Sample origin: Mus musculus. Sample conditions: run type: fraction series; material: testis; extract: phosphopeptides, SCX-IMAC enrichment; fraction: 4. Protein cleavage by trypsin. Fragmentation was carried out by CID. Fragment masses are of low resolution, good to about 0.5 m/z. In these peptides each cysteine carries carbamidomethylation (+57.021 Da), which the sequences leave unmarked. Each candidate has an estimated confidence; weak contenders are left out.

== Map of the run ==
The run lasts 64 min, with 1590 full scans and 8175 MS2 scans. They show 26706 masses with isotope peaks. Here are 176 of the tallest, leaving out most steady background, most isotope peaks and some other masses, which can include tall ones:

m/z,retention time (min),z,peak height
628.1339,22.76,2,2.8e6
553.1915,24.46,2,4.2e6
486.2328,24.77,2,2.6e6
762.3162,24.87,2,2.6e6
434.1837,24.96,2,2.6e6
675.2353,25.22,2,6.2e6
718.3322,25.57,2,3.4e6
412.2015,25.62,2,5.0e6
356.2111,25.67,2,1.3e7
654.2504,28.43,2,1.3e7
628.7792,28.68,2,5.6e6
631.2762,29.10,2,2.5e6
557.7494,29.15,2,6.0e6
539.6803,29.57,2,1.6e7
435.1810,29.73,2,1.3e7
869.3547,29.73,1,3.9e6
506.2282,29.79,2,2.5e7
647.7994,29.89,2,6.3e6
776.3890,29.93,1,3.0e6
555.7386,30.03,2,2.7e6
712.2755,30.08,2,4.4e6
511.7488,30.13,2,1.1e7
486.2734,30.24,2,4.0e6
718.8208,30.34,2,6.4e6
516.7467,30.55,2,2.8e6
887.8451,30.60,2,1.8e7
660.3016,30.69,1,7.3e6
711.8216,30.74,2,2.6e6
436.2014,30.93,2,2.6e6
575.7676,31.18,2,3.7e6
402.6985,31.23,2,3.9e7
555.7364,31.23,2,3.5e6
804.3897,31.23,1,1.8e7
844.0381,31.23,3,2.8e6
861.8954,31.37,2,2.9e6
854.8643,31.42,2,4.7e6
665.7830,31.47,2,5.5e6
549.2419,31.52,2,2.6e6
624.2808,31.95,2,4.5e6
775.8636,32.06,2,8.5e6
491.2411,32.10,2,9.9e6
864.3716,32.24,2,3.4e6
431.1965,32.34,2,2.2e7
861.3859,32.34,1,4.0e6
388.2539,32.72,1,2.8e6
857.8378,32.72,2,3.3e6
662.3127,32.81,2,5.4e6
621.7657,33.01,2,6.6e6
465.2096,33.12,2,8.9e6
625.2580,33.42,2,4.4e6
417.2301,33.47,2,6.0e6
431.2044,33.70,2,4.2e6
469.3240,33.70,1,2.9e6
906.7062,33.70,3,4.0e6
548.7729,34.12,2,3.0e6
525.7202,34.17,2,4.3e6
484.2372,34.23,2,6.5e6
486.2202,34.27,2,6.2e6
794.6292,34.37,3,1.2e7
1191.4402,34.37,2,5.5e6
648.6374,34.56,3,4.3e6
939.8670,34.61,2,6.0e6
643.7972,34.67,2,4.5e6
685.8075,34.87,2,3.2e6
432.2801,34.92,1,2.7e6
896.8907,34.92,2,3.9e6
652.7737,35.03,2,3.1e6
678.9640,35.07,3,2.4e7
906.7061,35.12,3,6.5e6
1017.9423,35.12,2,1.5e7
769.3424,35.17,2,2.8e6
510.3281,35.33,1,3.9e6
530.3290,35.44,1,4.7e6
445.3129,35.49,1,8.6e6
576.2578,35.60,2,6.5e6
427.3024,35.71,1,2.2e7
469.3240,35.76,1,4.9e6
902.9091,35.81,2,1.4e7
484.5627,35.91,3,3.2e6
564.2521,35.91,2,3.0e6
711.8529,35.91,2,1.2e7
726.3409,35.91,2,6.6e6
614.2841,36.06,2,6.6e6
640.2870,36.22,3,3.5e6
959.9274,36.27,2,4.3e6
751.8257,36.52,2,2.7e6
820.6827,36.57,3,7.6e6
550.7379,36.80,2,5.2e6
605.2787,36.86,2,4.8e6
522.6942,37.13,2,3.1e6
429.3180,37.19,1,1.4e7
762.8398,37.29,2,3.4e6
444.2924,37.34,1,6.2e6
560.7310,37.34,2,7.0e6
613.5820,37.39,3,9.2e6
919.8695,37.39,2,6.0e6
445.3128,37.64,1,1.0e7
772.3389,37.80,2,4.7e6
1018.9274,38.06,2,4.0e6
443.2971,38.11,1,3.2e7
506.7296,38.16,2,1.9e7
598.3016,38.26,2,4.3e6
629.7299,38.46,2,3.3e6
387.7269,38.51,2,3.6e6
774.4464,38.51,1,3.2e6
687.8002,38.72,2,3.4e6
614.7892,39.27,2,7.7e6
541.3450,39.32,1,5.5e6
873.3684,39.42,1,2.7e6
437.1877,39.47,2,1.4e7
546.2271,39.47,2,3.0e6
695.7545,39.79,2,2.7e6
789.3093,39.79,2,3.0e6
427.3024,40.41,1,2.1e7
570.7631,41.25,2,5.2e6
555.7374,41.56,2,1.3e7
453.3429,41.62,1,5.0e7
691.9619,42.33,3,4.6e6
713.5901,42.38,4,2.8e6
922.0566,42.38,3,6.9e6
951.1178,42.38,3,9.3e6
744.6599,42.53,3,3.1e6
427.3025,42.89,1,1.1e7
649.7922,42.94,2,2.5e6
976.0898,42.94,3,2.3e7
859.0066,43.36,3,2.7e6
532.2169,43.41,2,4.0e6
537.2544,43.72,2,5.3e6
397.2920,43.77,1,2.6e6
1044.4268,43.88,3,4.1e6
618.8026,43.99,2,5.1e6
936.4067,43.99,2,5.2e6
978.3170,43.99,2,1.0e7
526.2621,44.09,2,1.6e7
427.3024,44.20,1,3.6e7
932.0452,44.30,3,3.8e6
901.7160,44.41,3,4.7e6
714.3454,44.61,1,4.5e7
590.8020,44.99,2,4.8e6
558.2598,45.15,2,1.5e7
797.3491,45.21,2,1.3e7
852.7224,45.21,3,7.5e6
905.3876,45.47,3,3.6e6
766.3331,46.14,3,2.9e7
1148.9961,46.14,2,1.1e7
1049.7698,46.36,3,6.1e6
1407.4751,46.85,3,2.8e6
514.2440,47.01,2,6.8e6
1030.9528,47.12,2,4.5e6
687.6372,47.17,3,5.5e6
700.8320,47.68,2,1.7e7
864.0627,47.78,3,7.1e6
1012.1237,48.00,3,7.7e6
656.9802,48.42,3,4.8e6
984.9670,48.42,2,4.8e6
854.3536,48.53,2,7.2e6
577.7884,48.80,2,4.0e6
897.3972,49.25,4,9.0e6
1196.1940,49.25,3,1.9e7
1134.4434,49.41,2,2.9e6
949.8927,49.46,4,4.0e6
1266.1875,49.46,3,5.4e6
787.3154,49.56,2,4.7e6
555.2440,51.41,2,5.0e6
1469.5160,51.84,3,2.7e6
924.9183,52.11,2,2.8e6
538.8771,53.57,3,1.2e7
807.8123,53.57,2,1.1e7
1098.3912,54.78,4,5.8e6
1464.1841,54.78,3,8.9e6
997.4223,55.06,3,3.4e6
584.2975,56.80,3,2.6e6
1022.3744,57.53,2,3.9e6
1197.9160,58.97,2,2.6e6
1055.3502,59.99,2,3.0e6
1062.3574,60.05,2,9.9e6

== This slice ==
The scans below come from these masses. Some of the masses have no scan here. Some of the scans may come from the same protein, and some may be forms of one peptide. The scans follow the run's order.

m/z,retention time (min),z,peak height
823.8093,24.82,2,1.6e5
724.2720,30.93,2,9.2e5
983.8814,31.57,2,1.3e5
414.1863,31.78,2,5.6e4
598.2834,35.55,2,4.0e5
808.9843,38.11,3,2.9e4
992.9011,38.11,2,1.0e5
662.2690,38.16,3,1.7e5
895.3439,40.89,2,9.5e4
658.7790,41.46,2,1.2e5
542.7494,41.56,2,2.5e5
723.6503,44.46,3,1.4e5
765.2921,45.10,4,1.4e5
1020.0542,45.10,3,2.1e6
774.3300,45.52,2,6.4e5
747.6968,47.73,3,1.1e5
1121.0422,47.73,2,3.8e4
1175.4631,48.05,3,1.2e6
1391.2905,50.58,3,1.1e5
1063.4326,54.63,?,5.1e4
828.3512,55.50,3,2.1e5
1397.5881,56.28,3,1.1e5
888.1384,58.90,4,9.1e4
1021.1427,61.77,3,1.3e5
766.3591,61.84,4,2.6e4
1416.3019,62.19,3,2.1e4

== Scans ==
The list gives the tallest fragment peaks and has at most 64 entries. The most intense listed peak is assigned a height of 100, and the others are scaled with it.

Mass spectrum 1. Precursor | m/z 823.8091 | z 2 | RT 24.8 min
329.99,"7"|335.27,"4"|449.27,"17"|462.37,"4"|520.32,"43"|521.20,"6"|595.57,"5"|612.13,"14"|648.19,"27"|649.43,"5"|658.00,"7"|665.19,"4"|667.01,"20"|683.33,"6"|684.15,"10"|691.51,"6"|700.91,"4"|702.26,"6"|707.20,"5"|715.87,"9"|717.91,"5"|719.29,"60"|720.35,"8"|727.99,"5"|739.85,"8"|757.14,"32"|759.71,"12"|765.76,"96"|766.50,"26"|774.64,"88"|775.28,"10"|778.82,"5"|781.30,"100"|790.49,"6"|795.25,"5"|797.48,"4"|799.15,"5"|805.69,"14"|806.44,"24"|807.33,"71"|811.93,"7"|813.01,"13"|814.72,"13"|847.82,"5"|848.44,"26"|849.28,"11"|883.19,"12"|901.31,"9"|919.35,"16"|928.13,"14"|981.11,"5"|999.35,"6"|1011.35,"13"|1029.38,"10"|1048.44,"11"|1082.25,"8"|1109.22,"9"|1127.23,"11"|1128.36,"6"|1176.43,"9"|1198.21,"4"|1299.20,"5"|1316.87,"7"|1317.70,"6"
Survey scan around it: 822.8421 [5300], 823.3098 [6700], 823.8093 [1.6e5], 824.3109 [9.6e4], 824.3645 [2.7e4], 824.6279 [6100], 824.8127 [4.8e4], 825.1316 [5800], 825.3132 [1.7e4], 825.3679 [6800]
Peptide: TDSS(+79.97)QEAEAQANCR
Confidence: low, 60%
Alternative assignments: TDS(+79.97)SQEAEAQANCR [very low, 35%]
The doubt is over which residue is modified.
From: Exportin-5 (Xpo5, Q924C1)
Peak identities under the best match: y2 (335.27), y3 (449.27), y4 (520.32), y5 (648.19), y6 (719.29), y7 (848.44), y8 (919.35), y9 (1048.44), y10 (1176.43), y12++ (715.87), b6 (727.99), b7 (799.15), b8 (928.13), b9 (999.35), b10 (1127.23), b11 (1198.21), y6-NH3 (702.26), y12-H3PO4++ (667.01), b7-H2O (781.30), b9-H3PO4 (901.31), b10-H3PO4 (1029.38), b10-H2O (1109.22), p-H3PO4++ (774.64), p-H2O++ (814.72), y4 M+1 (521.20), y6 M+1 (720.35), y7 M+1 (849.28), b10 M+1 (1128.36)

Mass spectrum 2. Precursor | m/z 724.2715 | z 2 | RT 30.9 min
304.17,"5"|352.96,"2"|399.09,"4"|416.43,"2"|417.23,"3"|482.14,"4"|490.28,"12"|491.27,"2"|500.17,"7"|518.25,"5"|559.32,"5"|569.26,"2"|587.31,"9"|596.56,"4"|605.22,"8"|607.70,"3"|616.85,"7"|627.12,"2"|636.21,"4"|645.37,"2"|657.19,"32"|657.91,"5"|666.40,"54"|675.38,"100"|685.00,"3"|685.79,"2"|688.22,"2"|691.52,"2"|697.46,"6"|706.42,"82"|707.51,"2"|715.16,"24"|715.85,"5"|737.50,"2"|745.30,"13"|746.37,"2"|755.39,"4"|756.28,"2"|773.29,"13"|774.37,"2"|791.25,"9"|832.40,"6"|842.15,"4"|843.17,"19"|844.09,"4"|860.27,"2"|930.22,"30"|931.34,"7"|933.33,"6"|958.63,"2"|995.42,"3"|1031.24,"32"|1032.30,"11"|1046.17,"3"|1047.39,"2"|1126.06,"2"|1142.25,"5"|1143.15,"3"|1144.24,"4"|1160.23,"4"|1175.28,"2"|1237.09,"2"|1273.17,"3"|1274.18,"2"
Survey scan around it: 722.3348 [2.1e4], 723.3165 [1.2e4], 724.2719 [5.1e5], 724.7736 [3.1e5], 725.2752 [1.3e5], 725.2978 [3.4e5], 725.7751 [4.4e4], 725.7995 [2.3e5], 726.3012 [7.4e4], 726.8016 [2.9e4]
Peptide: GTEETSWS(+79.97)GEER
Confidence: very high, 99%
From: Splicing factor, arginine/serine-rich 19 (Scaf1, Q5U4C3)
Peak identities: y2 (304.17), y4 (490.28), y5 (657.19), y6 (843.17), y7 (930.22), y8 (1031.24), y10++ (645.37), b4 (417.23), b5 (518.25), b6 (605.22), b7 (791.25), b10 (1144.24), y5-H3PO4 (559.32), y6-H3PO4 (745.30), y7-H3PO4 (832.40), y8-H3PO4 (933.33), y9-H2O (1142.25), b4-H2O (399.09), b5-H2O (500.17), b6-H2O (587.31), b7-H2O (773.29), b8-H3PO4 (860.27), b10-H3PO4 (1046.17), b11-H3PO4 (1175.28), p-H3PO4++ (675.38), p-H2O++ (715.16), y4 M+1 (491.27), y6-H3PO4 M+1 (746.37), b7-H2O M+1 (774.37), y6 M+1 (844.09), y7 M+1 (931.34), y8 M+1 (1032.30), y9-H2O M+1 (1143.15)

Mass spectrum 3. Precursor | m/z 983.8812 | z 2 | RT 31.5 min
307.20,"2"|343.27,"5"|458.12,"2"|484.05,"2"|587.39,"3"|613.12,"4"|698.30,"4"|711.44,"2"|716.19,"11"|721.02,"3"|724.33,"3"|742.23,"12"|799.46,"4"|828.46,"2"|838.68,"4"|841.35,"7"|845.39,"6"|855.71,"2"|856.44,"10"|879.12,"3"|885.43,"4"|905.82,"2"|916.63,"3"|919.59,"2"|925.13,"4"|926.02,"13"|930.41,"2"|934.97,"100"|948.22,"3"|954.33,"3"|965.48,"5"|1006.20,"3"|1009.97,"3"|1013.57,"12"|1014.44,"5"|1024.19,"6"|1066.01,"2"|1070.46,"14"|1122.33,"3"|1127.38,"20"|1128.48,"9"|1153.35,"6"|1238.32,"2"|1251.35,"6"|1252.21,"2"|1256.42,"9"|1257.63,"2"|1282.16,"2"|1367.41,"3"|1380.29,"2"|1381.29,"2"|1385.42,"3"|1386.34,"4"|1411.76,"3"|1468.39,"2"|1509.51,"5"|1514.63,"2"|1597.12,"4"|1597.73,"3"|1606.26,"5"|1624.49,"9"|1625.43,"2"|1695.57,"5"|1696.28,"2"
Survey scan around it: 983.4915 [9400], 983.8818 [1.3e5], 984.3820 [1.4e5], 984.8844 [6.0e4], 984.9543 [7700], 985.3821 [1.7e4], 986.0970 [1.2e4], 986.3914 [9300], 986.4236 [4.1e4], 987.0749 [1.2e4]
Peptide: GVES(+79.97)EEEGGPAEEEDAPR
Confidence: very high, 99%
From: DNA polymerase iota (Poli, G8DM25)
Peak identities: y3 (343.27), y4 (458.12), y5 (587.39), y6 (716.19), y7 (845.39), y8 (916.63), y9 (1013.57), y10 (1070.46), y11 (1127.38), y12 (1256.42), y13 (1385.42), y14 (1514.63), y15++ (841.35), y16++ (905.82), b9 (954.33), b11 (1122.33), b12 (1251.35), b13 (1380.29), b14 (1509.51), b15 (1624.49), b16 (1695.57), y6-H2O (698.30), y7-NH3 (828.46), y13-H2O (1367.41), b5-H3PO4 (484.05), b6-H3PO4 (613.12), b7-H3PO4 (742.23), b8-H3PO4 (799.46), b8-H2O (879.12), b9-H3PO4 (856.44), b12-H3PO4 (1153.35), b14-H3PO4 (1411.76), b16-H3PO4 (1597.73), p-H3PO4++ (934.97), y9 M+1 (1014.44), y11 M+1 (1128.48), b12 M+1 (1252.21), b13 M+1 (1381.29), b15 M+1 (1625.43)

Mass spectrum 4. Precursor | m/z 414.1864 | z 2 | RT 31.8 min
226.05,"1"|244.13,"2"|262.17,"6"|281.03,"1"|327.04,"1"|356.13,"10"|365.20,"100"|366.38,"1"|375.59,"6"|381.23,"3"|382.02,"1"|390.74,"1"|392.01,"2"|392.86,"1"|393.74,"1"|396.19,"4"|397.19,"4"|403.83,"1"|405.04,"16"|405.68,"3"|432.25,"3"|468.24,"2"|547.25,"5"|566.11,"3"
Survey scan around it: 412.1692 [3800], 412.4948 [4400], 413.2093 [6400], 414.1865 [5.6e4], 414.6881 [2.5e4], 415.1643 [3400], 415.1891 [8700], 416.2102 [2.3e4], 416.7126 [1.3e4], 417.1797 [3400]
Peptide: S(+79.97)LDGLSR
Confidence: high, 95%
From: Dual E2 ubiquitin-conjugating enzyme/E3 ubiquitin-protein ligase BIRC6 (Birc6, O88738)
Peak identities: y2 (262.17), y4 (432.25), y5 (547.25), b3 (396.19), b5 (566.11), y2-H2O (244.13), b5-H3PO4 (468.24), p-H3PO4++ (365.20), p-H2O++ (405.04)

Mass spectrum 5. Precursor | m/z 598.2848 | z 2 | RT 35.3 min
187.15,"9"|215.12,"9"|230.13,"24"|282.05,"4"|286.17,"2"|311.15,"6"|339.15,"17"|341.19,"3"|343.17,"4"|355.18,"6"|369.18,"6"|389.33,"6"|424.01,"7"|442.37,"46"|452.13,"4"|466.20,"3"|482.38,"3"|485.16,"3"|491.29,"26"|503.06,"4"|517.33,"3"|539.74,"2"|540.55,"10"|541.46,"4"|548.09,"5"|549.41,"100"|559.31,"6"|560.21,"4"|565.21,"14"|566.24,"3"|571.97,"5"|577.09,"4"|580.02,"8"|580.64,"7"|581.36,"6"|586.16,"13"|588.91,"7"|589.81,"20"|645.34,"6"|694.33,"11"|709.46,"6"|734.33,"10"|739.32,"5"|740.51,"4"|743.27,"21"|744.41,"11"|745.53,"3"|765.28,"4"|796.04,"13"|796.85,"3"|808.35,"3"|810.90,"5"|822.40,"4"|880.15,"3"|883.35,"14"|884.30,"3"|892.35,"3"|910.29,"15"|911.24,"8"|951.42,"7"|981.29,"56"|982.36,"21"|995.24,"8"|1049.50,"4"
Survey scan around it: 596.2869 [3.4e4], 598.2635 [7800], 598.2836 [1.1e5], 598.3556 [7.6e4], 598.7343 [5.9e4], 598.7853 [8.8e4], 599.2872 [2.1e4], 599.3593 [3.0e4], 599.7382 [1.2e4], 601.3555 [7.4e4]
Peptide: TLAS(+79.97)PEQLEK
Confidence: very high, 99%
From: Isoform 3 of TSC22 domain family protein 3 (Tsc22d3, Q9Z2S7-3) (or a close relative)
Peak identities: y3 (389.33), y4 (517.33), y6 (743.27), y7 (910.29), y8 (981.29), y8++ (491.29), b2 (215.12), b3 (286.17), b9 (1049.50), y8-H3PO4 (883.35), y8-H3PO4++ (442.37), b4-H3PO4 (355.18), b5-H3PO4 (452.13), b6-H3PO4 (581.36), b8-H3PO4 (822.40), b9-H3PO4 (951.42), a2 (187.15), p-H3PO4++ (549.41), y6 M+1 (744.41), y8-H3PO4 M+1 (884.30), y7 M+1 (911.24), y8 M+1 (982.36)

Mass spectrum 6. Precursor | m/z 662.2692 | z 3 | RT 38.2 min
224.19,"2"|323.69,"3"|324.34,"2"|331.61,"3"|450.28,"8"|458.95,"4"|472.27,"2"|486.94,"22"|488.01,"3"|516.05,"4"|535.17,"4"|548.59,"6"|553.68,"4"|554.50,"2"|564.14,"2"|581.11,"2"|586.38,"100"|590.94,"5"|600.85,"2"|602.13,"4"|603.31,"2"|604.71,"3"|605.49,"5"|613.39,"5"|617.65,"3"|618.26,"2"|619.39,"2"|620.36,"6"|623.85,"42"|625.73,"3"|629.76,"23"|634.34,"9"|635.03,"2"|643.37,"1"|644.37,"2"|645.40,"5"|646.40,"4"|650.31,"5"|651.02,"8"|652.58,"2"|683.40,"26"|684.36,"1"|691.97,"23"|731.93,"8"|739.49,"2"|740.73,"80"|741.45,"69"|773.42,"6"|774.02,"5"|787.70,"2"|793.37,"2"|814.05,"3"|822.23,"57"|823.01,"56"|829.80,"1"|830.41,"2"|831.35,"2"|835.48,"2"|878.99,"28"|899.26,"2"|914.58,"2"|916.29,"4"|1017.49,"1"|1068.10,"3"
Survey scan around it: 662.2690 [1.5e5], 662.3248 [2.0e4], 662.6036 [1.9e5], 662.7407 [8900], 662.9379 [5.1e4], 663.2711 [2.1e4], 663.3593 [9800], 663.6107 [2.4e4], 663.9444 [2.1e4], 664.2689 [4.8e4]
Peptide: EVLYDS(+79.97)EGLS(+79.97)ADERGGK
Confidence: very high, 99%
From: Splicing factor, arginine/serine-rich 19 (Scaf1, Q5U4C3)
Peak identities: y12++ (683.40), y13++ (740.73), y14++ (822.23), y15++ (878.99), y15+++ (586.38), b5 (620.36), b7 (916.29), y12-H3PO4++ (634.34), y13-H3PO4++ (691.97), y13-H2O++ (731.93), y14-H3PO4++ (773.42), b10-H2O++ (618.26), p-H3PO4+++ (629.76)

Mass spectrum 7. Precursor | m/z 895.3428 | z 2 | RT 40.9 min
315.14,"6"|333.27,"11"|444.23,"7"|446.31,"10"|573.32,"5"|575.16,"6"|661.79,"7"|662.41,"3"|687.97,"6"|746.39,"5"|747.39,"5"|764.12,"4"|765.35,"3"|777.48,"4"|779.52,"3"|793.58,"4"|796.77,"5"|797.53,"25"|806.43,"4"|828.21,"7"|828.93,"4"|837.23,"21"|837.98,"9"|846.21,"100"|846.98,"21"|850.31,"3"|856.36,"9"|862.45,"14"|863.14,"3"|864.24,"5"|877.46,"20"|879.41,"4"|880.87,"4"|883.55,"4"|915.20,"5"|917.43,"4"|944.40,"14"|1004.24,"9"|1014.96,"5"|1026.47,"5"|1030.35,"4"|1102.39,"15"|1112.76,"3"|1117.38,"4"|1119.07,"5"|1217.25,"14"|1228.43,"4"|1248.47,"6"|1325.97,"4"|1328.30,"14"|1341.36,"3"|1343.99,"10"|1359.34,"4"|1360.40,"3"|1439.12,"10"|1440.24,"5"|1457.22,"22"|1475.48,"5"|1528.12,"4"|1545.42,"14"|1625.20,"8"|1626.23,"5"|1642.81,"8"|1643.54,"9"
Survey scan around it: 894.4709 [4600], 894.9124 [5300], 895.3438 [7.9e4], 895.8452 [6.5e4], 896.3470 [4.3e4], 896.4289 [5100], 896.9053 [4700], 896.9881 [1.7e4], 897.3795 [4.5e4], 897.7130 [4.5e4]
Peptide: NAEEEDSAS(+79.97)DSELWK
Confidence: moderate, 80%
Alternative assignments: NAEEEDS(+79.97)ASDSELWK [very low, 15%]
The doubt is over which residue is modified.
From: Protein FRA10AC1 homolog (Fra10ac1, Q8BP78)
Peak identities under the best match: y2 (333.27), y3 (446.31), y4 (575.16), y5 (662.41), y6 (777.48), y7 (944.40), y9 (1102.39), y10 (1217.25), y12 (1475.48), b4 (444.23), b5 (573.32), b13 (1457.22), b14 (1643.54), y8-H3PO4 (917.43), y9-H3PO4 (1004.24), y11-H3PO4 (1248.47), b8-H2O (828.21), b9-H3PO4 (915.20), b10-H3PO4 (1030.35), b11-H3PO4 (1117.38), b13-H3PO4 (1359.34), b14-H3PO4 (1545.42), b13-H3PO4 M+1 (1360.40)

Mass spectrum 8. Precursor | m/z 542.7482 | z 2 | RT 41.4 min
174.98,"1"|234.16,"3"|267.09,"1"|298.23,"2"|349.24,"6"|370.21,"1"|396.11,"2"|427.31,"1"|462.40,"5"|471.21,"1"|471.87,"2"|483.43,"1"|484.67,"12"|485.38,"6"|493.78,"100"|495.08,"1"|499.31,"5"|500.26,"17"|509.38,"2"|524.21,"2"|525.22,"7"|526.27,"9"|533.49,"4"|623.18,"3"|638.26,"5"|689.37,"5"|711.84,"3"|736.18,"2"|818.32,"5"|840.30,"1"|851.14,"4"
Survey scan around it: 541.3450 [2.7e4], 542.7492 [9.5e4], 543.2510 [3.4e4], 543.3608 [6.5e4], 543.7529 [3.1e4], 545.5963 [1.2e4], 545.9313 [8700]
Peptide: S(+79.97)VENLLDSK
Confidence: very high, 99%
From: Ubiquitin carboxyl-terminal hydrolase 8 (Usp8, Q80U87)
Peak identities: y2 (234.16), y3 (349.24), y4 (462.40), y6 (689.37), y7 (818.32), b5 (623.18), b6 (736.18), b3-H3PO4 (298.23), b5-H3PO4 (525.22), b6-H3PO4 (638.26), b8-H3PO4 (840.30), p-H3PO4++ (493.78)

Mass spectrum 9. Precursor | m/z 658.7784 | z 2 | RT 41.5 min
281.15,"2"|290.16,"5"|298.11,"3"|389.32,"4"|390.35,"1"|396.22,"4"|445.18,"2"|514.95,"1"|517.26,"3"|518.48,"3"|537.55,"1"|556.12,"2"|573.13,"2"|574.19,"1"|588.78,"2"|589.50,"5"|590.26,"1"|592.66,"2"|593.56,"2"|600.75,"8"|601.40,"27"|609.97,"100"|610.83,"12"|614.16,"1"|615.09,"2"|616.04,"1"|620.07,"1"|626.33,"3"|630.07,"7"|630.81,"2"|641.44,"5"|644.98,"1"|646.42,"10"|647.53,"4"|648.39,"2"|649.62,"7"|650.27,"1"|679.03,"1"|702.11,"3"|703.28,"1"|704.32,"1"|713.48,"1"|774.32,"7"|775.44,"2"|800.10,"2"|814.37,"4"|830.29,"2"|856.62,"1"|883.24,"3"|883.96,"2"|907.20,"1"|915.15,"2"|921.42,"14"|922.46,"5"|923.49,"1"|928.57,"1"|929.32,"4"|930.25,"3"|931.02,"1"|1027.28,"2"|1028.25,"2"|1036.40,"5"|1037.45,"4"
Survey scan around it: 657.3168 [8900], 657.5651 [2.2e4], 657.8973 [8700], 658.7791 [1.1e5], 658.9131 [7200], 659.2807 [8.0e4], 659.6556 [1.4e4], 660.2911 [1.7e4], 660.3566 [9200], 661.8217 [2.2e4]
Peptide: S(+79.97)LDFQEQVDR
Confidence: very high, 99%
From: G2/mitotic-specific cyclin-B3 (Ccnb3, Q810T2)
Peak identities: y2 (290.16), y3 (389.32), y4 (517.26), y5 (646.42), y6 (774.32), y7 (921.42), y8 (1036.40), b3 (396.22), b8 (1027.28), b3-H3PO4 (298.11), b4-H3PO4 (445.18), b5-H3PO4 (573.13), b8-H3PO4 (929.32), p-H3PO4++ (609.97), y3 M+1 (390.35), y5 M+1 (647.53), y6 M+1 (775.44), y7 M+1 (922.46), b8 M+1 (1028.25), y8 M+1 (1037.45)

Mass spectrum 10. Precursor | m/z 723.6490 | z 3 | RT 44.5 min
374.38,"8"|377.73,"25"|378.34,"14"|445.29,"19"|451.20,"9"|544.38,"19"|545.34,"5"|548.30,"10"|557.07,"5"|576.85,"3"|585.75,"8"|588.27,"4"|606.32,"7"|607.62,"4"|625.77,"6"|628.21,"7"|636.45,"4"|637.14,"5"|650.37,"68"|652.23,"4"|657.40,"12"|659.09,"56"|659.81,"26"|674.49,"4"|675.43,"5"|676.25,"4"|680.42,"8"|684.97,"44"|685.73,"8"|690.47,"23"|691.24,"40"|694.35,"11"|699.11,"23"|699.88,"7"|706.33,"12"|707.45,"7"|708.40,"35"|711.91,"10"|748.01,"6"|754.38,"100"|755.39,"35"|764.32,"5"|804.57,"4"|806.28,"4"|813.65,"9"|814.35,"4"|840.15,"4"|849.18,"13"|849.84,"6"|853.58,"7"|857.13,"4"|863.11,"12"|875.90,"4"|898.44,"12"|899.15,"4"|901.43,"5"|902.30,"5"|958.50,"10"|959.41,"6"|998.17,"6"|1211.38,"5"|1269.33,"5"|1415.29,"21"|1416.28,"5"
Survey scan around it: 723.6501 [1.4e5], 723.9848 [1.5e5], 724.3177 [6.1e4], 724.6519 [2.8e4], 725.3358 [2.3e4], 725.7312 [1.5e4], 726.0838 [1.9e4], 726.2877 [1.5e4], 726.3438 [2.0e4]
Peptide: S(+79.97)DSSTSRTS(+79.97)AAGFPLVAAQR
Confidence: very low, 20%
Alternative assignments: SDS(+79.97)STSRTS(+79.97)AAGFPLVAAQR [very low, 15%]; S(+79.97)DSSTS(+79.97)RTSAAGFPLVAAQR [very low, 10%]; S(+79.97)DSSTSRT(+79.97)SAAGFPLVAAQR [very low, 10%]
The doubt is over which residue is modified.
From: Zinc finger CCCH-type antiviral protein 1 (Zc3hav1, Q3UPF5), if the peptide is right
Peak identities under the best match: y3 (374.38), y4 (445.29), y5 (544.38), y6 (657.40), y7 (754.38), y7++ (377.73), y8 (901.43), y8++ (451.20), y9 (958.50), y13++ (684.97), y16++ (857.13), b11 (1211.38), b11++ (606.32), b13 (1415.29), b13++ (708.40), b16++ (863.11), b17++ (898.44), b19++ (998.17), b11-H3PO4++ (557.07), b12-H3PO4++ (585.75), b13-H3PO4++ (659.09), b15-H3PO4++ (764.32), b15++ or b16-H3PO4++ (813.65), p-H3PO4+++ (691.24), y5 M+1 (545.34), y7 M+1 (755.39), y9 M+1 (959.41), b13 M+1 (1416.28)

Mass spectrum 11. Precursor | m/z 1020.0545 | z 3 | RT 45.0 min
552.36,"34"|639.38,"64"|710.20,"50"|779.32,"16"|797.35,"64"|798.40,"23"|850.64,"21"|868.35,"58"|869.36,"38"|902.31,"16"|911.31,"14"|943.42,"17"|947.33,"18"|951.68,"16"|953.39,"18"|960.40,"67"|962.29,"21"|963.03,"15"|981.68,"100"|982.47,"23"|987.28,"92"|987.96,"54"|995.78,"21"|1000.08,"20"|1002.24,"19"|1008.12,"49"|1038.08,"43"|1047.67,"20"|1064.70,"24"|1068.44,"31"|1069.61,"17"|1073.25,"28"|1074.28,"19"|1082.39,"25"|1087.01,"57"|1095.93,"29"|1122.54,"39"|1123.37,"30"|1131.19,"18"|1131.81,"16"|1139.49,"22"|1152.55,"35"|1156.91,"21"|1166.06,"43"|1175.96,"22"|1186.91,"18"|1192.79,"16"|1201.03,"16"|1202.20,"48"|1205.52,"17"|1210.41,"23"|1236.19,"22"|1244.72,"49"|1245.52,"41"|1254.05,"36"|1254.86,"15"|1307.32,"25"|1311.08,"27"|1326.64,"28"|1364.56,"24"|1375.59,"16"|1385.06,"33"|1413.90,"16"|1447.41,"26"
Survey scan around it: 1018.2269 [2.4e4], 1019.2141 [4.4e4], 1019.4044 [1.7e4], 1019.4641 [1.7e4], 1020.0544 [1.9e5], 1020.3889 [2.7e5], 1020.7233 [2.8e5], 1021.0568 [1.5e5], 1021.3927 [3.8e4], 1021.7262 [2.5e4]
Peptide: DSQDTS(+79.97)AEQS(+79.97)DHDDEVASLASASGGFGSK
Confidence: low, 45%
Alternative assignments: DSQDT(+79.97)SAEQS(+79.97)DHDDEVASLASASGGFGSK [very low, 15%]; DS(+79.97)QDTSAEQS(+79.97)DHDDEVASLASASGGFGSK [very low, 15%]
The doubt is over which residue is modified.
From: Enhancer of mRNA-decapping protein 4 (Edc4, Q3UJB9), if the peptide is right
Peak identities under the best match: y6 (552.36), y7 (639.38), y8 (710.20), y9 (797.35), y10 (868.35), y12 (1068.44), y13 (1139.49), y21++ (1073.25), y26++ (1364.56), b16++ (960.40), b17++ (995.78), b19++ (1095.93), b20++ (1131.81), b22++ (1210.41), b23++ (1254.05), b25++ (1311.08), y9-H2O (779.32), b19-H2O++ (1087.01), b20-H3PO4++ (1082.39), b21-H2O++ (1166.06), b26-H2O++ (1375.59), y11 or y28+++ (981.68), b20-H2O++ or y13-NH3 (1122.54), y25++ or b11-NH3 (1307.32), p-H3PO4+++ (987.28), y9 M+1 (798.40), y10 M+1 (869.36), y12 M+1 (1069.61)

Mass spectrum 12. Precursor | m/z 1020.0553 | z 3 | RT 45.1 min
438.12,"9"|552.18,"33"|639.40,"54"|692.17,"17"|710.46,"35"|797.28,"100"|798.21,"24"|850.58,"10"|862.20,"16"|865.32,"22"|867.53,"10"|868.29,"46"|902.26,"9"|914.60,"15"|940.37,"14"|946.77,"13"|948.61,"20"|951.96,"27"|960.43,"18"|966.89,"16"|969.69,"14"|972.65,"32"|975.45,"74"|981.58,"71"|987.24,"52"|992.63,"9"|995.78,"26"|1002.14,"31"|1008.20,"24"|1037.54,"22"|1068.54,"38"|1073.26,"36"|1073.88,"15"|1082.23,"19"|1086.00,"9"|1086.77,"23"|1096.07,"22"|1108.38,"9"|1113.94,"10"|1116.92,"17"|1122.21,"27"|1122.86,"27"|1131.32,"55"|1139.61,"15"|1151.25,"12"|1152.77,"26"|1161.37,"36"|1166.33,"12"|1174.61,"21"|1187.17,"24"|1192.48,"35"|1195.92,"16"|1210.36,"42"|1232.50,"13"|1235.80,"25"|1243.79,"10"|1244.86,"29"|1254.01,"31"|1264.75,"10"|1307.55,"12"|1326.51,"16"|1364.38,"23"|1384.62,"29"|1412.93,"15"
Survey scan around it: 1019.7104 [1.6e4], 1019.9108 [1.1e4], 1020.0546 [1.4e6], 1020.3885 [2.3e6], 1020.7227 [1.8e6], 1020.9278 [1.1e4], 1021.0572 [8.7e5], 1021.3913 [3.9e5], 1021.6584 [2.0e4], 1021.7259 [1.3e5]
Peptide: DSQDTS(+79.97)AEQS(+79.97)DHDDEVASLASASGGFGSK
Confidence: very low, 30%
Alternative assignments: DS(+79.97)QDTS(+79.97)AEQSDHDDEVASLASASGGFGSK [very low, 20%]; DSQDT(+79.97)S(+79.97)AEQSDHDDEVASLASASGGFGSK [very low, 15%]; DS(+79.97)QDTSAEQS(+79.97)DHDDEVASLASASGGFGSK [very low, 15%]
The doubt is over which residue is modified.
From: Enhancer of mRNA-decapping protein 4 (Edc4, Q3UJB9), if the peptide is right
Peak identities under the best match: y4 (438.12), y6 (552.18), y7 (639.40), y8 (710.46), y9 (797.28), y11 (981.58), y12 (1068.54), y13 (1139.61), y21++ (1073.26), b16++ (960.43), b17++ (995.78), b19++ (1096.07), b20++ (1131.32), b22++ (1210.36), b23++ (1254.01), b26++ (1384.62), b27++ (1412.93), b22-H3PO4++ (1161.37), y10 or y18++ (868.29), b17-H3PO4++ or y27-H2O+++ (946.77), y26++ or b27-H3PO4++ (1364.38), y9 M+1 (798.21)

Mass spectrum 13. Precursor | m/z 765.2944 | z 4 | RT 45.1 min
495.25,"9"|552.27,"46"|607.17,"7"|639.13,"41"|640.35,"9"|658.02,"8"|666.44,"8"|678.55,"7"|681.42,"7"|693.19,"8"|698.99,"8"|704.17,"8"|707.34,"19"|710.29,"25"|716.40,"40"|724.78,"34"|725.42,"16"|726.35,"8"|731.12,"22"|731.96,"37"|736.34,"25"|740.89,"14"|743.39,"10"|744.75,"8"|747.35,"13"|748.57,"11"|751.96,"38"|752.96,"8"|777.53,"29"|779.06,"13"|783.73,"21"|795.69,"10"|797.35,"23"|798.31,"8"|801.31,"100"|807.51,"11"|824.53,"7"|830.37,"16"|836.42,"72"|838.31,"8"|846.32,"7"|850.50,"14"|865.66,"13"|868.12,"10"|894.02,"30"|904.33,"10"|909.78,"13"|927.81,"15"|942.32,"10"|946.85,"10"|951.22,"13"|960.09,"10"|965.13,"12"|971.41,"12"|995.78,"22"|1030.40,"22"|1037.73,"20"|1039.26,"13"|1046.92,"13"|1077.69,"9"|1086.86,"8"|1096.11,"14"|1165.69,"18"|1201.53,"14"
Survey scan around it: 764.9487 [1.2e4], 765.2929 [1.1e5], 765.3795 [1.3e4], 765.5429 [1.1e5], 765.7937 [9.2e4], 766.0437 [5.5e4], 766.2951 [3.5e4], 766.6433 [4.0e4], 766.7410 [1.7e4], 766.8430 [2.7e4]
Peptide: DS(+79.97)QDTSAEQS(+79.97)DHDDEVASLASASGGFGSK
Confidence: very low, 20%
Alternative assignments: DSQDTS(+79.97)AEQS(+79.97)DHDDEVASLASASGGFGSK [very low, 20%]; DS(+79.97)QDTS(+79.97)AEQSDHDDEVASLASASGGFGSK [very low, 15%]; DSQDT(+79.97)SAEQS(+79.97)DHDDEVASLASASGGFGSK [very low, 10%]
The doubt is over which residue is modified.
From: Enhancer of mRNA-decapping protein 4 (Edc4, Q3UJB9), if the peptide is right
Peak identities under the best match: y5 (495.25), y6 (552.27), y7 (639.13), y8 (710.29), y9 (797.35), y18++ (868.12), b14++ (846.32), b17++ (995.78), b18++ (1039.26), b19++ (1096.11), b17-H3PO4++ (946.85), b19-H3PO4++ (1046.92), y20-H3PO4++ or b16++ (960.09), p-H3PO4++++ (740.89), y9 M+1 (798.31)

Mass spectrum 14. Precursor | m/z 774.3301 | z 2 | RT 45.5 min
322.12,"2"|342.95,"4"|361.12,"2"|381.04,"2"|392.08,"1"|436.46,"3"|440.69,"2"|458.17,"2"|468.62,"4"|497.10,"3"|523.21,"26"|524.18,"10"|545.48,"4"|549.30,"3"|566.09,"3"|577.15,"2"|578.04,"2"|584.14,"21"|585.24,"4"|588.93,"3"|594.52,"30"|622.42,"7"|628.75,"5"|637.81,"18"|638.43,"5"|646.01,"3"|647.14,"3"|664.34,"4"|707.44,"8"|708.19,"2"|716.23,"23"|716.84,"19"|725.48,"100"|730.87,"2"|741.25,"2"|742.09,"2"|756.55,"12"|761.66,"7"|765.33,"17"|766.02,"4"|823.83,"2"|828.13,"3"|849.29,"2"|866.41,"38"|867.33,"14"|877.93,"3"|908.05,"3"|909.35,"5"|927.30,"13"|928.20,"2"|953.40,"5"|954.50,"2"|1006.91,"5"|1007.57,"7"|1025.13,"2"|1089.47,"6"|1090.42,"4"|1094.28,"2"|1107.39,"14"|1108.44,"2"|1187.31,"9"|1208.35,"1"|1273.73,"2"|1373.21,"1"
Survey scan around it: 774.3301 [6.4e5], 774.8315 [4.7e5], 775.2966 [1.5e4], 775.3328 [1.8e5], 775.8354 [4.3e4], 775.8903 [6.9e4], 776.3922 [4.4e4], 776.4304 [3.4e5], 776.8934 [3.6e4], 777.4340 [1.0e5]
Peptide: SGESPGS(+79.97)PFVSNFR
Confidence: low, 60%
Alternative assignments: SGES(+79.97)PGSPFVSNFR [very low, 35%]
The doubt is over which residue is modified.
From: Isoform 3 of TSC22 domain family protein 3 (Tsc22d3, Q9Z2S7-3) (or a close relative)
Peak identities under the best match: y2 (322.12), y4 (523.21), y5 (622.42), y7 (866.41), y10 (1187.31), y10++ (594.52), y11++ (637.81), y13++ (730.87), y10-H3PO4 (1089.47), y11-H3PO4++ (588.93), b4-H2O (342.95), b6-H2O (497.10), b7-H3PO4 (584.14), b7-H2O (664.34), b9-H3PO4 (828.13), b10-H3PO4 (927.30), b11-H2O (1094.28), p-H3PO4++ (725.48), p-H2O++ (765.33), y4 M+1 (524.18), b7-H3PO4 M+1 (585.24), y7 M+1 (867.33), b10-H3PO4 M+1 (928.20)

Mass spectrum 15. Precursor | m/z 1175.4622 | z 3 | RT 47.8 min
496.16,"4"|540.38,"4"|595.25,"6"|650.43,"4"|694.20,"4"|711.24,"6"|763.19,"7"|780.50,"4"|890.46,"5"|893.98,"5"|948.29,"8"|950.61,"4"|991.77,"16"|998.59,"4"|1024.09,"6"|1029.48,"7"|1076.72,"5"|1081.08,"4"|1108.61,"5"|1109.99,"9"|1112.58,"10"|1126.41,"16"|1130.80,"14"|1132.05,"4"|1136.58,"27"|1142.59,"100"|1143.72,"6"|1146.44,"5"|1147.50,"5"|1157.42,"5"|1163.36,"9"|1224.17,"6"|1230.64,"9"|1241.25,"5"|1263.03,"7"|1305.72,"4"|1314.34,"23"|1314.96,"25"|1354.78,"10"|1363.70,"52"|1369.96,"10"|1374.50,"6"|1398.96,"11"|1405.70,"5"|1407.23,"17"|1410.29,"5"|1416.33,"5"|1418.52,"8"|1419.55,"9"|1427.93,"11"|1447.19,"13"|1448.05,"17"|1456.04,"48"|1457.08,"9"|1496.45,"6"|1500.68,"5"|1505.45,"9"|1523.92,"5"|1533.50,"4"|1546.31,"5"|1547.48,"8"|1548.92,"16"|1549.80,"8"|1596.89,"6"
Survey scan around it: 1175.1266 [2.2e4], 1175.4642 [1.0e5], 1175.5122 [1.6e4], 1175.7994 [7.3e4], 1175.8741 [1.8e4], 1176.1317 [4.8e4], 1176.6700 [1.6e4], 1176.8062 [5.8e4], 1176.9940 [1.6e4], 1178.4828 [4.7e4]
Peptide: IALESVGQPEEQMESGNCS(+79.97)GGDDDWT(+79.97)HLSSK as its M+1 isotope
Confidence: very low, 25%
Alternative assignments: IALESVGQPEEQMESGNCS(+79.97)GGDDDWTHLS(+79.97)SK as its M+1 isotope [very low, 20%]; IALESVGQPEEQMESGNCS(+79.97)GGDDDWTHLSS(+79.97)K as its M+1 isotope [very low, 15%]; IALESVGQPEEQMES(+79.97)GNCSGGDDDWT(+79.97)HLSSK as its M+1 isotope [very low, 5%]
The doubt is over which residue is modified.
From: Sequestosome-1 (Sqstm1, Q64337), if the peptide is right
Peak identities under the best match: y16++ (948.29), y17++ (991.77), y22++ (1314.96), y23++ (1363.70), y25++ (1456.04), y26++ (1505.45), y27++ (1548.92), y12-H3PO4++ (650.43), y13-NH3 (1547.48), y24-H2O++ (1418.52), y25-H3PO4++ (1407.23), y25-H2O++ (1447.19), b6-H2O (595.25), b8-H2O (780.50), b11-NH3 (1136.58), b29-H3PO4++ (1596.89), y23-H2O++ or y23-NH3++ (1354.78), y24++ or b26-H3PO4++ (1427.93), p-H3PO4+++ (1142.59)

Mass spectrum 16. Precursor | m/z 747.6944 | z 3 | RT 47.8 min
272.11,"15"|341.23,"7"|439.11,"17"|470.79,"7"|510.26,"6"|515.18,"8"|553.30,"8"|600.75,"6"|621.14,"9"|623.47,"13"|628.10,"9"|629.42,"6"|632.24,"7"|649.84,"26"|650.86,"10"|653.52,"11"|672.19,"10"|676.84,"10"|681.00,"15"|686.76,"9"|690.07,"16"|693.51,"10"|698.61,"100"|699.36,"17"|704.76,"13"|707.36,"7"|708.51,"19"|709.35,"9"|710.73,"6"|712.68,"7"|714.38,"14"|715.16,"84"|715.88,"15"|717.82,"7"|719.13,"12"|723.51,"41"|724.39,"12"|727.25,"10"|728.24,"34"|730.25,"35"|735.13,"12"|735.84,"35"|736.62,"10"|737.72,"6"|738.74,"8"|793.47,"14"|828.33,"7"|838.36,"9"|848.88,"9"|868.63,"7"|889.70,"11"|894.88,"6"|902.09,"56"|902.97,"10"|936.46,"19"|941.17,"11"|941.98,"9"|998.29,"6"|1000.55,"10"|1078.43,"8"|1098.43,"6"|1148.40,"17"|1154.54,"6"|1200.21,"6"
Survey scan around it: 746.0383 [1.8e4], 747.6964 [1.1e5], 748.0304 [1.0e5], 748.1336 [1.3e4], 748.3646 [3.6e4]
Peptide: LQLDGSLTLNSSSSSLQAS(+79.97)PR
Confidence: high, 95%
From: Enhancer of mRNA-decapping protein 4 (Edc4, Q3UJB9)
Peak identities: y2 (272.11), y3 (439.11), y7 (838.36), y13++ (707.36), y19++ (1000.55), b7 (727.25), b8 (828.33), b18++ (902.09), y3-H3PO4 (341.23), y5-NH3 (621.14), y16-H2O++ (848.88), y18-H3PO4++ (894.88), b13-H2O++ (649.84), b14-H2O++ (693.51), b16-H2O++ (793.47), b19-H3PO4++ (936.46), p-H3PO4+++ (715.16)

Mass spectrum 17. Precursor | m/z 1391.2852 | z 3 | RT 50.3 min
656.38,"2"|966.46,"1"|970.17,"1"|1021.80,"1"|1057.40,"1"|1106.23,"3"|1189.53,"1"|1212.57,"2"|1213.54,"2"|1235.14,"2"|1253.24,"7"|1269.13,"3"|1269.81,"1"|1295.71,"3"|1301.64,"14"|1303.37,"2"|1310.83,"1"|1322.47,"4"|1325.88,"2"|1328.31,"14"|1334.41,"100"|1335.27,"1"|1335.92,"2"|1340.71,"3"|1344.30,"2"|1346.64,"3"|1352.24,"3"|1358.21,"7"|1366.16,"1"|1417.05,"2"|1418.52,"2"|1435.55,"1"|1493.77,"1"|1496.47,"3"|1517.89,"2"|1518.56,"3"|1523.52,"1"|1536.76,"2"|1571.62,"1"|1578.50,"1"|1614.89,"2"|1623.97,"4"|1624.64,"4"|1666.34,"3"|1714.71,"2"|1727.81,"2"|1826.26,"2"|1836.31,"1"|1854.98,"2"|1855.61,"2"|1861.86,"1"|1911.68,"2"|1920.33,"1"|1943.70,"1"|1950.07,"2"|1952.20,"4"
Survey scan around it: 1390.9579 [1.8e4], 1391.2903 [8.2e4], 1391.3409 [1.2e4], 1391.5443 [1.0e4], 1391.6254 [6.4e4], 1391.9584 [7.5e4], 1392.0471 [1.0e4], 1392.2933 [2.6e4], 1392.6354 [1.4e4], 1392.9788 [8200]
Peptide: VAPPPPALT(+79.97)PDSQTVDSSCKT(+79.97)PEVSFLPEEASEDTGVR as its M+1 isotope
Confidence: very low, 20%
Alternative assignments: VAPPPPALT(+79.97)PDSQTVDSS(+79.97)CKTPEVSFLPEEASEDTGVR as its M+1 isotope [very low, 10%]; VAPPPPALT(+79.97)PDSQTVDS(+79.97)SCKTPEVSFLPEEASEDTGVR as its M+1 isotope [very low, 10%]; VAPPPPALTPDS(+79.97)QTVDSSCKT(+79.97)PEVSFLPEEASEDTGVR as its M+1 isotope [very low, 10%]
The doubt is over which residue is modified.
From: Splicing factor, arginine/serine-rich 19 (Scaf1, Q5U4C3), if the peptide is right
Peak identities under the best match: y14 (1536.76), y22++ (1253.24), y29++ (1624.64), y36+++ (1334.41), y34-H3PO4++ (1854.98), y36-H2O+++ (1328.31), b24-H3PO4++ (1269.13), y23-H2O++ or y36-H3PO4+++ (1301.64)

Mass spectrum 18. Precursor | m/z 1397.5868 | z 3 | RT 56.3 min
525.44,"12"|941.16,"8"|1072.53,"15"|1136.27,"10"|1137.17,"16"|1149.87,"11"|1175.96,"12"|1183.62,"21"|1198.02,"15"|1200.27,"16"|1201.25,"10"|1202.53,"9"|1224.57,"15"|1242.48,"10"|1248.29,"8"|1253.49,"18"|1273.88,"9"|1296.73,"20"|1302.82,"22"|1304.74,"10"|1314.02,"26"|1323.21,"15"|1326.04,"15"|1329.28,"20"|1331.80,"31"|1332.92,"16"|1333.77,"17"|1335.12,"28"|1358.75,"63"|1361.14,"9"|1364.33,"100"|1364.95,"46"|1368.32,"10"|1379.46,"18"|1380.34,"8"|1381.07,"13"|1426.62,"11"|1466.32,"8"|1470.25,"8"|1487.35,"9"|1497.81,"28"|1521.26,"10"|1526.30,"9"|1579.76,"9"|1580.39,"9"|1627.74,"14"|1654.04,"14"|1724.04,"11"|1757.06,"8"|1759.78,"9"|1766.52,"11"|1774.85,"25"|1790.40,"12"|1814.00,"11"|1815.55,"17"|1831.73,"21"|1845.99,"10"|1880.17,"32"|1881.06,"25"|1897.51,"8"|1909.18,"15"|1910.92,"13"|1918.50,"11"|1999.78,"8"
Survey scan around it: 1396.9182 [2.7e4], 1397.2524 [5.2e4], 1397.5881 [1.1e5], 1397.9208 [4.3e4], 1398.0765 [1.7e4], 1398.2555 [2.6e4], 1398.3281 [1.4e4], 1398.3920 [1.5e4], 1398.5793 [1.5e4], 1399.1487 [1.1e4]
Peptide: DAPS(+79.97)REGWTDSDS(+79.97)PEQEEVGDDAELLQCQLQLGTPR as its M+2 isotope
Confidence: very low, 30%
Alternative assignments: DAPSREGWTDS(+79.97)DS(+79.97)PEQEEVGDDAELLQCQLQLGTPR as its M+2 isotope [very low, 20%]; DAPSREGWT(+79.97)DSDS(+79.97)PEQEEVGDDAELLQCQLQLGTPR as its M+2 isotope [very low, 15%]; DAPS(+79.97)REGWTDS(+79.97)DSPEQEEVGDDAELLQCQLQLGTPR as its M+2 isotope [very low, 10%]
The doubt is over which residue is modified.
From: Telomeric repeat-binding factor 1 (Terf1, P70371), if the peptide is right
Peak identities under the best match: y9 (1072.53), y12 (1426.62), y20++ (1136.27), y21++ (1200.27), y26++ (1497.81), y33+++ (1302.82), y34+++ (1335.12), y35+++ (1358.75), b15 (1790.40), b16 (1918.50), b21++ (1224.57), b30++ (1759.78), b32++ (1880.17), b33++ (1909.18), b12-H2O (1379.46), b29-H3PO4++ (1654.04), b31-H3PO4++ (1774.85), y11-NH3 or y33-H2O+++ (1296.73), p-H3PO4+++ (1364.33), b12-H2O M+1 (1380.34)

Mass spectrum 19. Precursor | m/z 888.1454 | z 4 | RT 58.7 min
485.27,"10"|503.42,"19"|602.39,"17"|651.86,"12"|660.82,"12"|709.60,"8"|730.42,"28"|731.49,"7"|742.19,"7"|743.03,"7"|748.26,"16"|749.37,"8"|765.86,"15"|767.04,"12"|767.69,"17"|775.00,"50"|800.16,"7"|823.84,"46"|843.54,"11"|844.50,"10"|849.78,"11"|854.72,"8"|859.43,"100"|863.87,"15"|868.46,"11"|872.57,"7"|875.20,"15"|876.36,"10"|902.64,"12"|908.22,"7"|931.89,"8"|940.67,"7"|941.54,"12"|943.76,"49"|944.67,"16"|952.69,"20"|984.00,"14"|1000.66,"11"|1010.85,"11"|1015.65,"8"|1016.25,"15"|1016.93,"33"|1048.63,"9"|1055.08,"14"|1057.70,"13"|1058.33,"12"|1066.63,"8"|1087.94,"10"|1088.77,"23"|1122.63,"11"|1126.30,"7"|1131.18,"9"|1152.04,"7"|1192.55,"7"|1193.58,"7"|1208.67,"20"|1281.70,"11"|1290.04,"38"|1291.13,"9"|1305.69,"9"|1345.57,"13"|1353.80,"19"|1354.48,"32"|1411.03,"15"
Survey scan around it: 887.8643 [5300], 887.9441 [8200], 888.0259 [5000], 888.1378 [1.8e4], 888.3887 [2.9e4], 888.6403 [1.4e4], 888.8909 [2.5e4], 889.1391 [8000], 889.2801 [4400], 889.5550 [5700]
Peptide: KGS(+79.97)DDDGGDS(+79.97)PVQDIDTPEVDLYQLQVNTLR
Confidence: moderate, 75%
Alternative assignments: KGSDDDGGDS(+79.97)PVQDIDT(+79.97)PEVDLYQLQVNTLR [very low, 15%]
The doubt is over which residue is modified.
From: Histone deacetylase complex subunit SAP30 (Sap30, O88574)
Peak identities under the best match: y4 (503.42), y5 (602.39), y6 (730.42), y7 (843.54), y16++ (952.69), y18++ (1066.63), b13++ (709.60), b15++ (823.84), b21++ (1152.04), b22++ (1208.67), b23++ (1290.04), b24++ (1354.48), b25++ (1411.03), y16-H2O++ (943.76), b12-H3PO4 (1192.55), b13-H3PO4++ (660.82), b15-H3PO4++ (775.00), b5-H3PO4 or y4-H2O (485.27), p-H3PO4++++ (863.87), b12-H3PO4 M+1 (1193.58)

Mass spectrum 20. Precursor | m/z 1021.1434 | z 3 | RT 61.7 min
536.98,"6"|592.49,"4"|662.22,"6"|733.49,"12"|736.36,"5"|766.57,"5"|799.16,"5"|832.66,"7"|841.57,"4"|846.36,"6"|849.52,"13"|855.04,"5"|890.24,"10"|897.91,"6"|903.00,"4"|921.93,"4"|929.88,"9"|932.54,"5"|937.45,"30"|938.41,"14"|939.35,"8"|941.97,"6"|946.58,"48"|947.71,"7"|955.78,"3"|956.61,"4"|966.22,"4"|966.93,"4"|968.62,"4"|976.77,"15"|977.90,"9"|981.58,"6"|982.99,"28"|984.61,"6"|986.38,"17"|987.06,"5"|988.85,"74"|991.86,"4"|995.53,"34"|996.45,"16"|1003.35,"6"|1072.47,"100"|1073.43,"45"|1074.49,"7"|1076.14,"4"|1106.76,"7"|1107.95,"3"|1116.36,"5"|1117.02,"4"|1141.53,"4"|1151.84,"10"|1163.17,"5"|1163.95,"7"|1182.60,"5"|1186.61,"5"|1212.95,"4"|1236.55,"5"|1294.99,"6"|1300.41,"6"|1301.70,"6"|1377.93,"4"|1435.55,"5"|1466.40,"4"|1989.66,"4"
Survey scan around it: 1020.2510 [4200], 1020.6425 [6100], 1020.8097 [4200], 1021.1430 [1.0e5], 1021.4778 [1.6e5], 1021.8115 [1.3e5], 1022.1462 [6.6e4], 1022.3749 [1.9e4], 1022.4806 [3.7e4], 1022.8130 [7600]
Peptide: TRS(+79.97)PDVISSASTALS(+79.97)QDIPEIASEALSR
Confidence: moderate, 70%
Alternative assignments: TRS(+79.97)PDVISSAS(+79.97)TALSQDIPEIASEALSR [very low, 10%]; T(+79.97)RSPDVISSASTALS(+79.97)QDIPEIASEALSR [very low, 5%]; TRS(+79.97)PDVISSAST(+79.97)ALSQDIPEIASEALSR [very low, 5%]
The doubt is over which residue is modified.
From: Enhancer of mRNA-decapping protein 4 (Edc4, Q3UJB9)
Peak identities under the best match: y6 (662.22), y7 (733.49), y10 (1072.47), y10++ (536.98), y15++ (855.04), y18++ (984.61), b6 (736.36), b7 (849.52), b18 (1989.66), b18++ (995.53), y16-H3PO4++ (841.57), b16-H3PO4++ (832.66), b17-H2O++ (929.88), b18-H3PO4++ (946.58), b18-H2O++ (986.38), b21-H3PO4++ (1116.36), b22-H3PO4++ (1151.84), b25-H3PO4++ (1294.99), b17-H3PO4++ or y16++ (890.24), p-H3PO4+++ (988.85), y10 M+1 (1073.43)

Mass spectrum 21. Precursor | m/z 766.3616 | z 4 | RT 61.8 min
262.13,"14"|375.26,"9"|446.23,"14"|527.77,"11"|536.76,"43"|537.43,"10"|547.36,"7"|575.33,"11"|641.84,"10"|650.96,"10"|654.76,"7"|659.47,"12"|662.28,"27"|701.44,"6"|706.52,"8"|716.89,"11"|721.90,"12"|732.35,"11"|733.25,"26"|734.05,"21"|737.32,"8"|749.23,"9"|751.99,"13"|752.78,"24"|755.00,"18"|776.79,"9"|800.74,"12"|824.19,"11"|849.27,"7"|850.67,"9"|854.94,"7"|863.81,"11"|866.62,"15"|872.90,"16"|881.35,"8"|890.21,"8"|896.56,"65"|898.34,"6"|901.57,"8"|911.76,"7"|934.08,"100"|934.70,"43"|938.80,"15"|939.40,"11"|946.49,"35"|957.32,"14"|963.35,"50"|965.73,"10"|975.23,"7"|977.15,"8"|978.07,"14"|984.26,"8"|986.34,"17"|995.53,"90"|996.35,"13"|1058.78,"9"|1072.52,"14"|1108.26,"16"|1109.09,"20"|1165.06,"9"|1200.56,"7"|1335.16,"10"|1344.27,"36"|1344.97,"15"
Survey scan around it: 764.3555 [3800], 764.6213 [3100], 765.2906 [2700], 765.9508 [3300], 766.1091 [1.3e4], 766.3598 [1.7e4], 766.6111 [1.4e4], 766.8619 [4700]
Peptide: TRS(+79.97)PDVISSASTALS(+79.97)QDIPEIASEALSR as its M+1 isotope
Confidence: low, 45%
Alternative assignments: TRS(+79.97)PDVISSAS(+79.97)TALSQDIPEIASEALSR as its M+1 isotope [very low, 10%]; TRSPDVIS(+79.97)SASTALS(+79.97)QDIPEIASEALSR as its M+1 isotope [very low, 5%]; TRS(+79.97)PDVISSAST(+79.97)ALSQDIPEIASEALSR as its M+1 isotope [very low, 5%]
The doubt is over which residue is modified.
From: Enhancer of mRNA-decapping protein 4 (Edc4, Q3UJB9), if the peptide is right
Peak identities under the best match: y2 (262.13), y3 (375.26), y4 (446.23), y5 (575.33), y6 (662.28), y7 (733.25), y10 (1072.52), y10++ (536.76), y12++ (650.96), y15++ (854.94), b7 (849.27), b12++ (641.84), b17++ (938.80), b18++ (995.53), b21++ (1165.06), b22++ (1200.56), b25++ (1344.27), b18-H3PO4++ (946.49), b25-H2O++ (1335.16), b16++ or y16-H2O++ (881.35), b17-H3PO4++ or y16++ (890.21)

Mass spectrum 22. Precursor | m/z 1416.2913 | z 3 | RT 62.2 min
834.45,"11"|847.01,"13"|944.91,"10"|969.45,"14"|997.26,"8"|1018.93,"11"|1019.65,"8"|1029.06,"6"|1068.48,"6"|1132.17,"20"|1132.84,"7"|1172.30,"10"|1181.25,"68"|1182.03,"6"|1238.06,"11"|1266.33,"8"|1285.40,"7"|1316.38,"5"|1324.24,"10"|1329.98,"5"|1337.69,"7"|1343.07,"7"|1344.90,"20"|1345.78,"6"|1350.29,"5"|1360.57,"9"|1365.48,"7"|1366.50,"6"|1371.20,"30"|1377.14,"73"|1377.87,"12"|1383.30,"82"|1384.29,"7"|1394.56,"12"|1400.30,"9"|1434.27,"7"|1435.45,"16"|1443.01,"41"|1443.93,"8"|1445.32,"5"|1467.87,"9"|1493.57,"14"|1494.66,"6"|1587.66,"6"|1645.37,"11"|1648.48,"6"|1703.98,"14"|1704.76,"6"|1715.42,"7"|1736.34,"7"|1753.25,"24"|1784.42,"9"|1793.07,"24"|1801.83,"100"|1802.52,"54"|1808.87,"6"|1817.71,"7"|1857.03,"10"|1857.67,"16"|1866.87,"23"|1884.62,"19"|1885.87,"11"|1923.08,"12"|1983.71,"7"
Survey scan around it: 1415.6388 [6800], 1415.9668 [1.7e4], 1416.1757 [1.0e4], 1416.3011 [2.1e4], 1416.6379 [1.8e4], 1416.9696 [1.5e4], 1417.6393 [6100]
Peptide: SISLLEPSESESTPEAGGLPEVFS(+79.97)S(+79.97)DEEPLHPFSQLSR as its M+2 isotope
Confidence: very low, 35%
Alternative assignments: SISLLEPSESESTPEAGGLPEVFS(+79.97)SDEEPLHPFSQLS(+79.97)R as its M+2 isotope [very low, 30%]; SISLLEPSESESTPEAGGLPEVFS(+79.97)SDEEPLHPFS(+79.97)QLSR as its M+2 isotope [very low, 20%]
The doubt is over which residue is modified.
From: Protein phosphatase Slingshot homolog 3 (Ssh3, Q8K330)
Peak identities under the best match: y7 (834.45), y15++ (944.91), y23++ (1329.98), y25++ (1443.01), y26++ (1493.57), y29++ (1645.37), y31++ (1753.25), y32++ (1801.83), y34++ (1923.08), b11 (1172.30), b13 (1360.57), b19 (1884.62), b27++ (1467.87), y16-H3PO4++ (969.45), y22-H2O++ (1285.40), y31-H3PO4++ (1703.98), y33-H2O++ (1857.03), y18++ or y19-H3PO4++ (1132.17), y10 or y19++ (1181.25), y24++ or b26-H2O++ (1394.56), y32-NH3++ or y32-H2O++ (1793.07), p-H3PO4+++ (1383.30)

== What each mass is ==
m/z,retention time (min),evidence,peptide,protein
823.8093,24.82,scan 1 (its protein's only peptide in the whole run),TDSS(+79.97)QEAEAQANCR (site uncertain),Xpo5 (rests on one peptide)
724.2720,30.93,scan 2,GTEETSWS(+79.97)GEER,Scaf1
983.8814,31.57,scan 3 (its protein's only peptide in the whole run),GVES(+79.97)EEEGGPAEEEDAPR,Poli (rests on one peptide)
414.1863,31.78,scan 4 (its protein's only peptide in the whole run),S(+79.97)LDGLSR,Birc6 (rests on one peptide)
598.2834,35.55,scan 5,TLAS(+79.97)PEQLEK,Tsc22d3 (or a close relative)
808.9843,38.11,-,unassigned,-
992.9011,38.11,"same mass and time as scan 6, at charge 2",EVLYDS(+79.97)EGLS(+79.97)ADERGGK,Scaf1
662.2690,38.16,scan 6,EVLYDS(+79.97)EGLS(+79.97)ADERGGK,Scaf1
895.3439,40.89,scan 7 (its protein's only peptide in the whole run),NAEEEDSAS(+79.97)DSELWK (site uncertain),Fra10ac1 (rests on one peptide)
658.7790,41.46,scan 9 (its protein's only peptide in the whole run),S(+79.97)LDFQEQVDR,Ccnb3 (rests on one peptide)
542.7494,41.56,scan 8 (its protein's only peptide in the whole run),S(+79.97)VENLLDSK,Usp8 (rests on one peptide)
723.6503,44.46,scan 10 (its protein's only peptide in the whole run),S(+79.97)DSSTSRTS(+79.97)AAGFPLVAAQR (only a guess),"Zc3hav1, if the peptide is right (rests on one peptide)"
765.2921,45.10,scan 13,DS(+79.97)QDTSAEQS(+79.97)DHDDEVASLASASGGFGSK (only a guess),"Edc4, if the peptide is right"
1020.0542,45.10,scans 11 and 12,DSQDTS(+79.97)AEQS(+79.97)DHDDEVASLASASGGFGSK (only a guess),"Edc4, if the peptide is right"
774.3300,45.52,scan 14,SGESPGS(+79.97)PFVSNFR (site uncertain),Tsc22d3 (or a close relative)
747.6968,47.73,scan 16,LQLDGSLTLNSSSSSLQAS(+79.97)PR,Edc4
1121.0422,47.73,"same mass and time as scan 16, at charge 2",LQLDGSLTLNSSSSSLQAS(+79.97)PR,Edc4
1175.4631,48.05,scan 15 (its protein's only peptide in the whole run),IALESVGQPEEQMESGNCS(+79.97)GGDDDWT(+79.97)HLSSK as its M+1 isotope (only a guess),"Sqstm1, if the peptide is right (rests on one peptide)"
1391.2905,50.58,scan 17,VAPPPPALT(+79.97)PDSQTVDSSCKT(+79.97)PEVSFLPEEASEDTGVR as its M+1 isotope (only a guess),"Scaf1, if the peptide is right"
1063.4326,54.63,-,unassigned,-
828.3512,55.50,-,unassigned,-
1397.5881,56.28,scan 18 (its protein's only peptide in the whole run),DAPS(+79.97)REGWTDSDS(+79.97)PEQEEVGDDAELLQCQLQLGTPR as its M+2 isotope (only a guess),"Terf1, if the peptide is right (rests on one peptide)"
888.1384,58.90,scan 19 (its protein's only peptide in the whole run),KGS(+79.97)DDDGGDS(+79.97)PVQDIDTPEVDLYQLQVNTLR (site uncertain),Sap30 (rests on one peptide)
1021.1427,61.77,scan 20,TRS(+79.97)PDVISSASTALS(+79.97)QDIPEIASEALSR (site uncertain),Edc4
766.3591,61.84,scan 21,TRS(+79.97)PDVISSASTALS(+79.97)QDIPEIASEALSR as its M+1 isotope (only a guess),"Edc4, if the peptide is right"
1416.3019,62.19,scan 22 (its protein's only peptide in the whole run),SISLLEPSESESTPEAGGLPEVFS(+79.97)S(+79.97)DEEPLHPFSQLSR as its M+2 isotope (site uncertain),Ssh3 (rests on one peptide)

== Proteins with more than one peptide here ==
- Scans 2 and 6: 2 peptides of Splicing factor, arginine/serine-rich 19 (Scaf1, Q5U4C3). These scans cover residues 686-702 and 905-916 of its 1256 residues. Scan 17 may belong here too.
- Scans 5 and 14: 2 peptides of Isoform 3 of TSC22 domain family protein 3 (Tsc22d3, Q9Z2S7-3). These scans cover residues 34-47 and 163-172 of its 201 residues. Each could also come from a close relative.
- Scans 16 and 20: 2 peptides of Enhancer of mRNA-decapping protein 4 (Edc4, Q3UJB9). These scans cover residues 662-682 and 731-758 of its 1406 residues. Scans 11, 12, 13 and 21 may belong here too.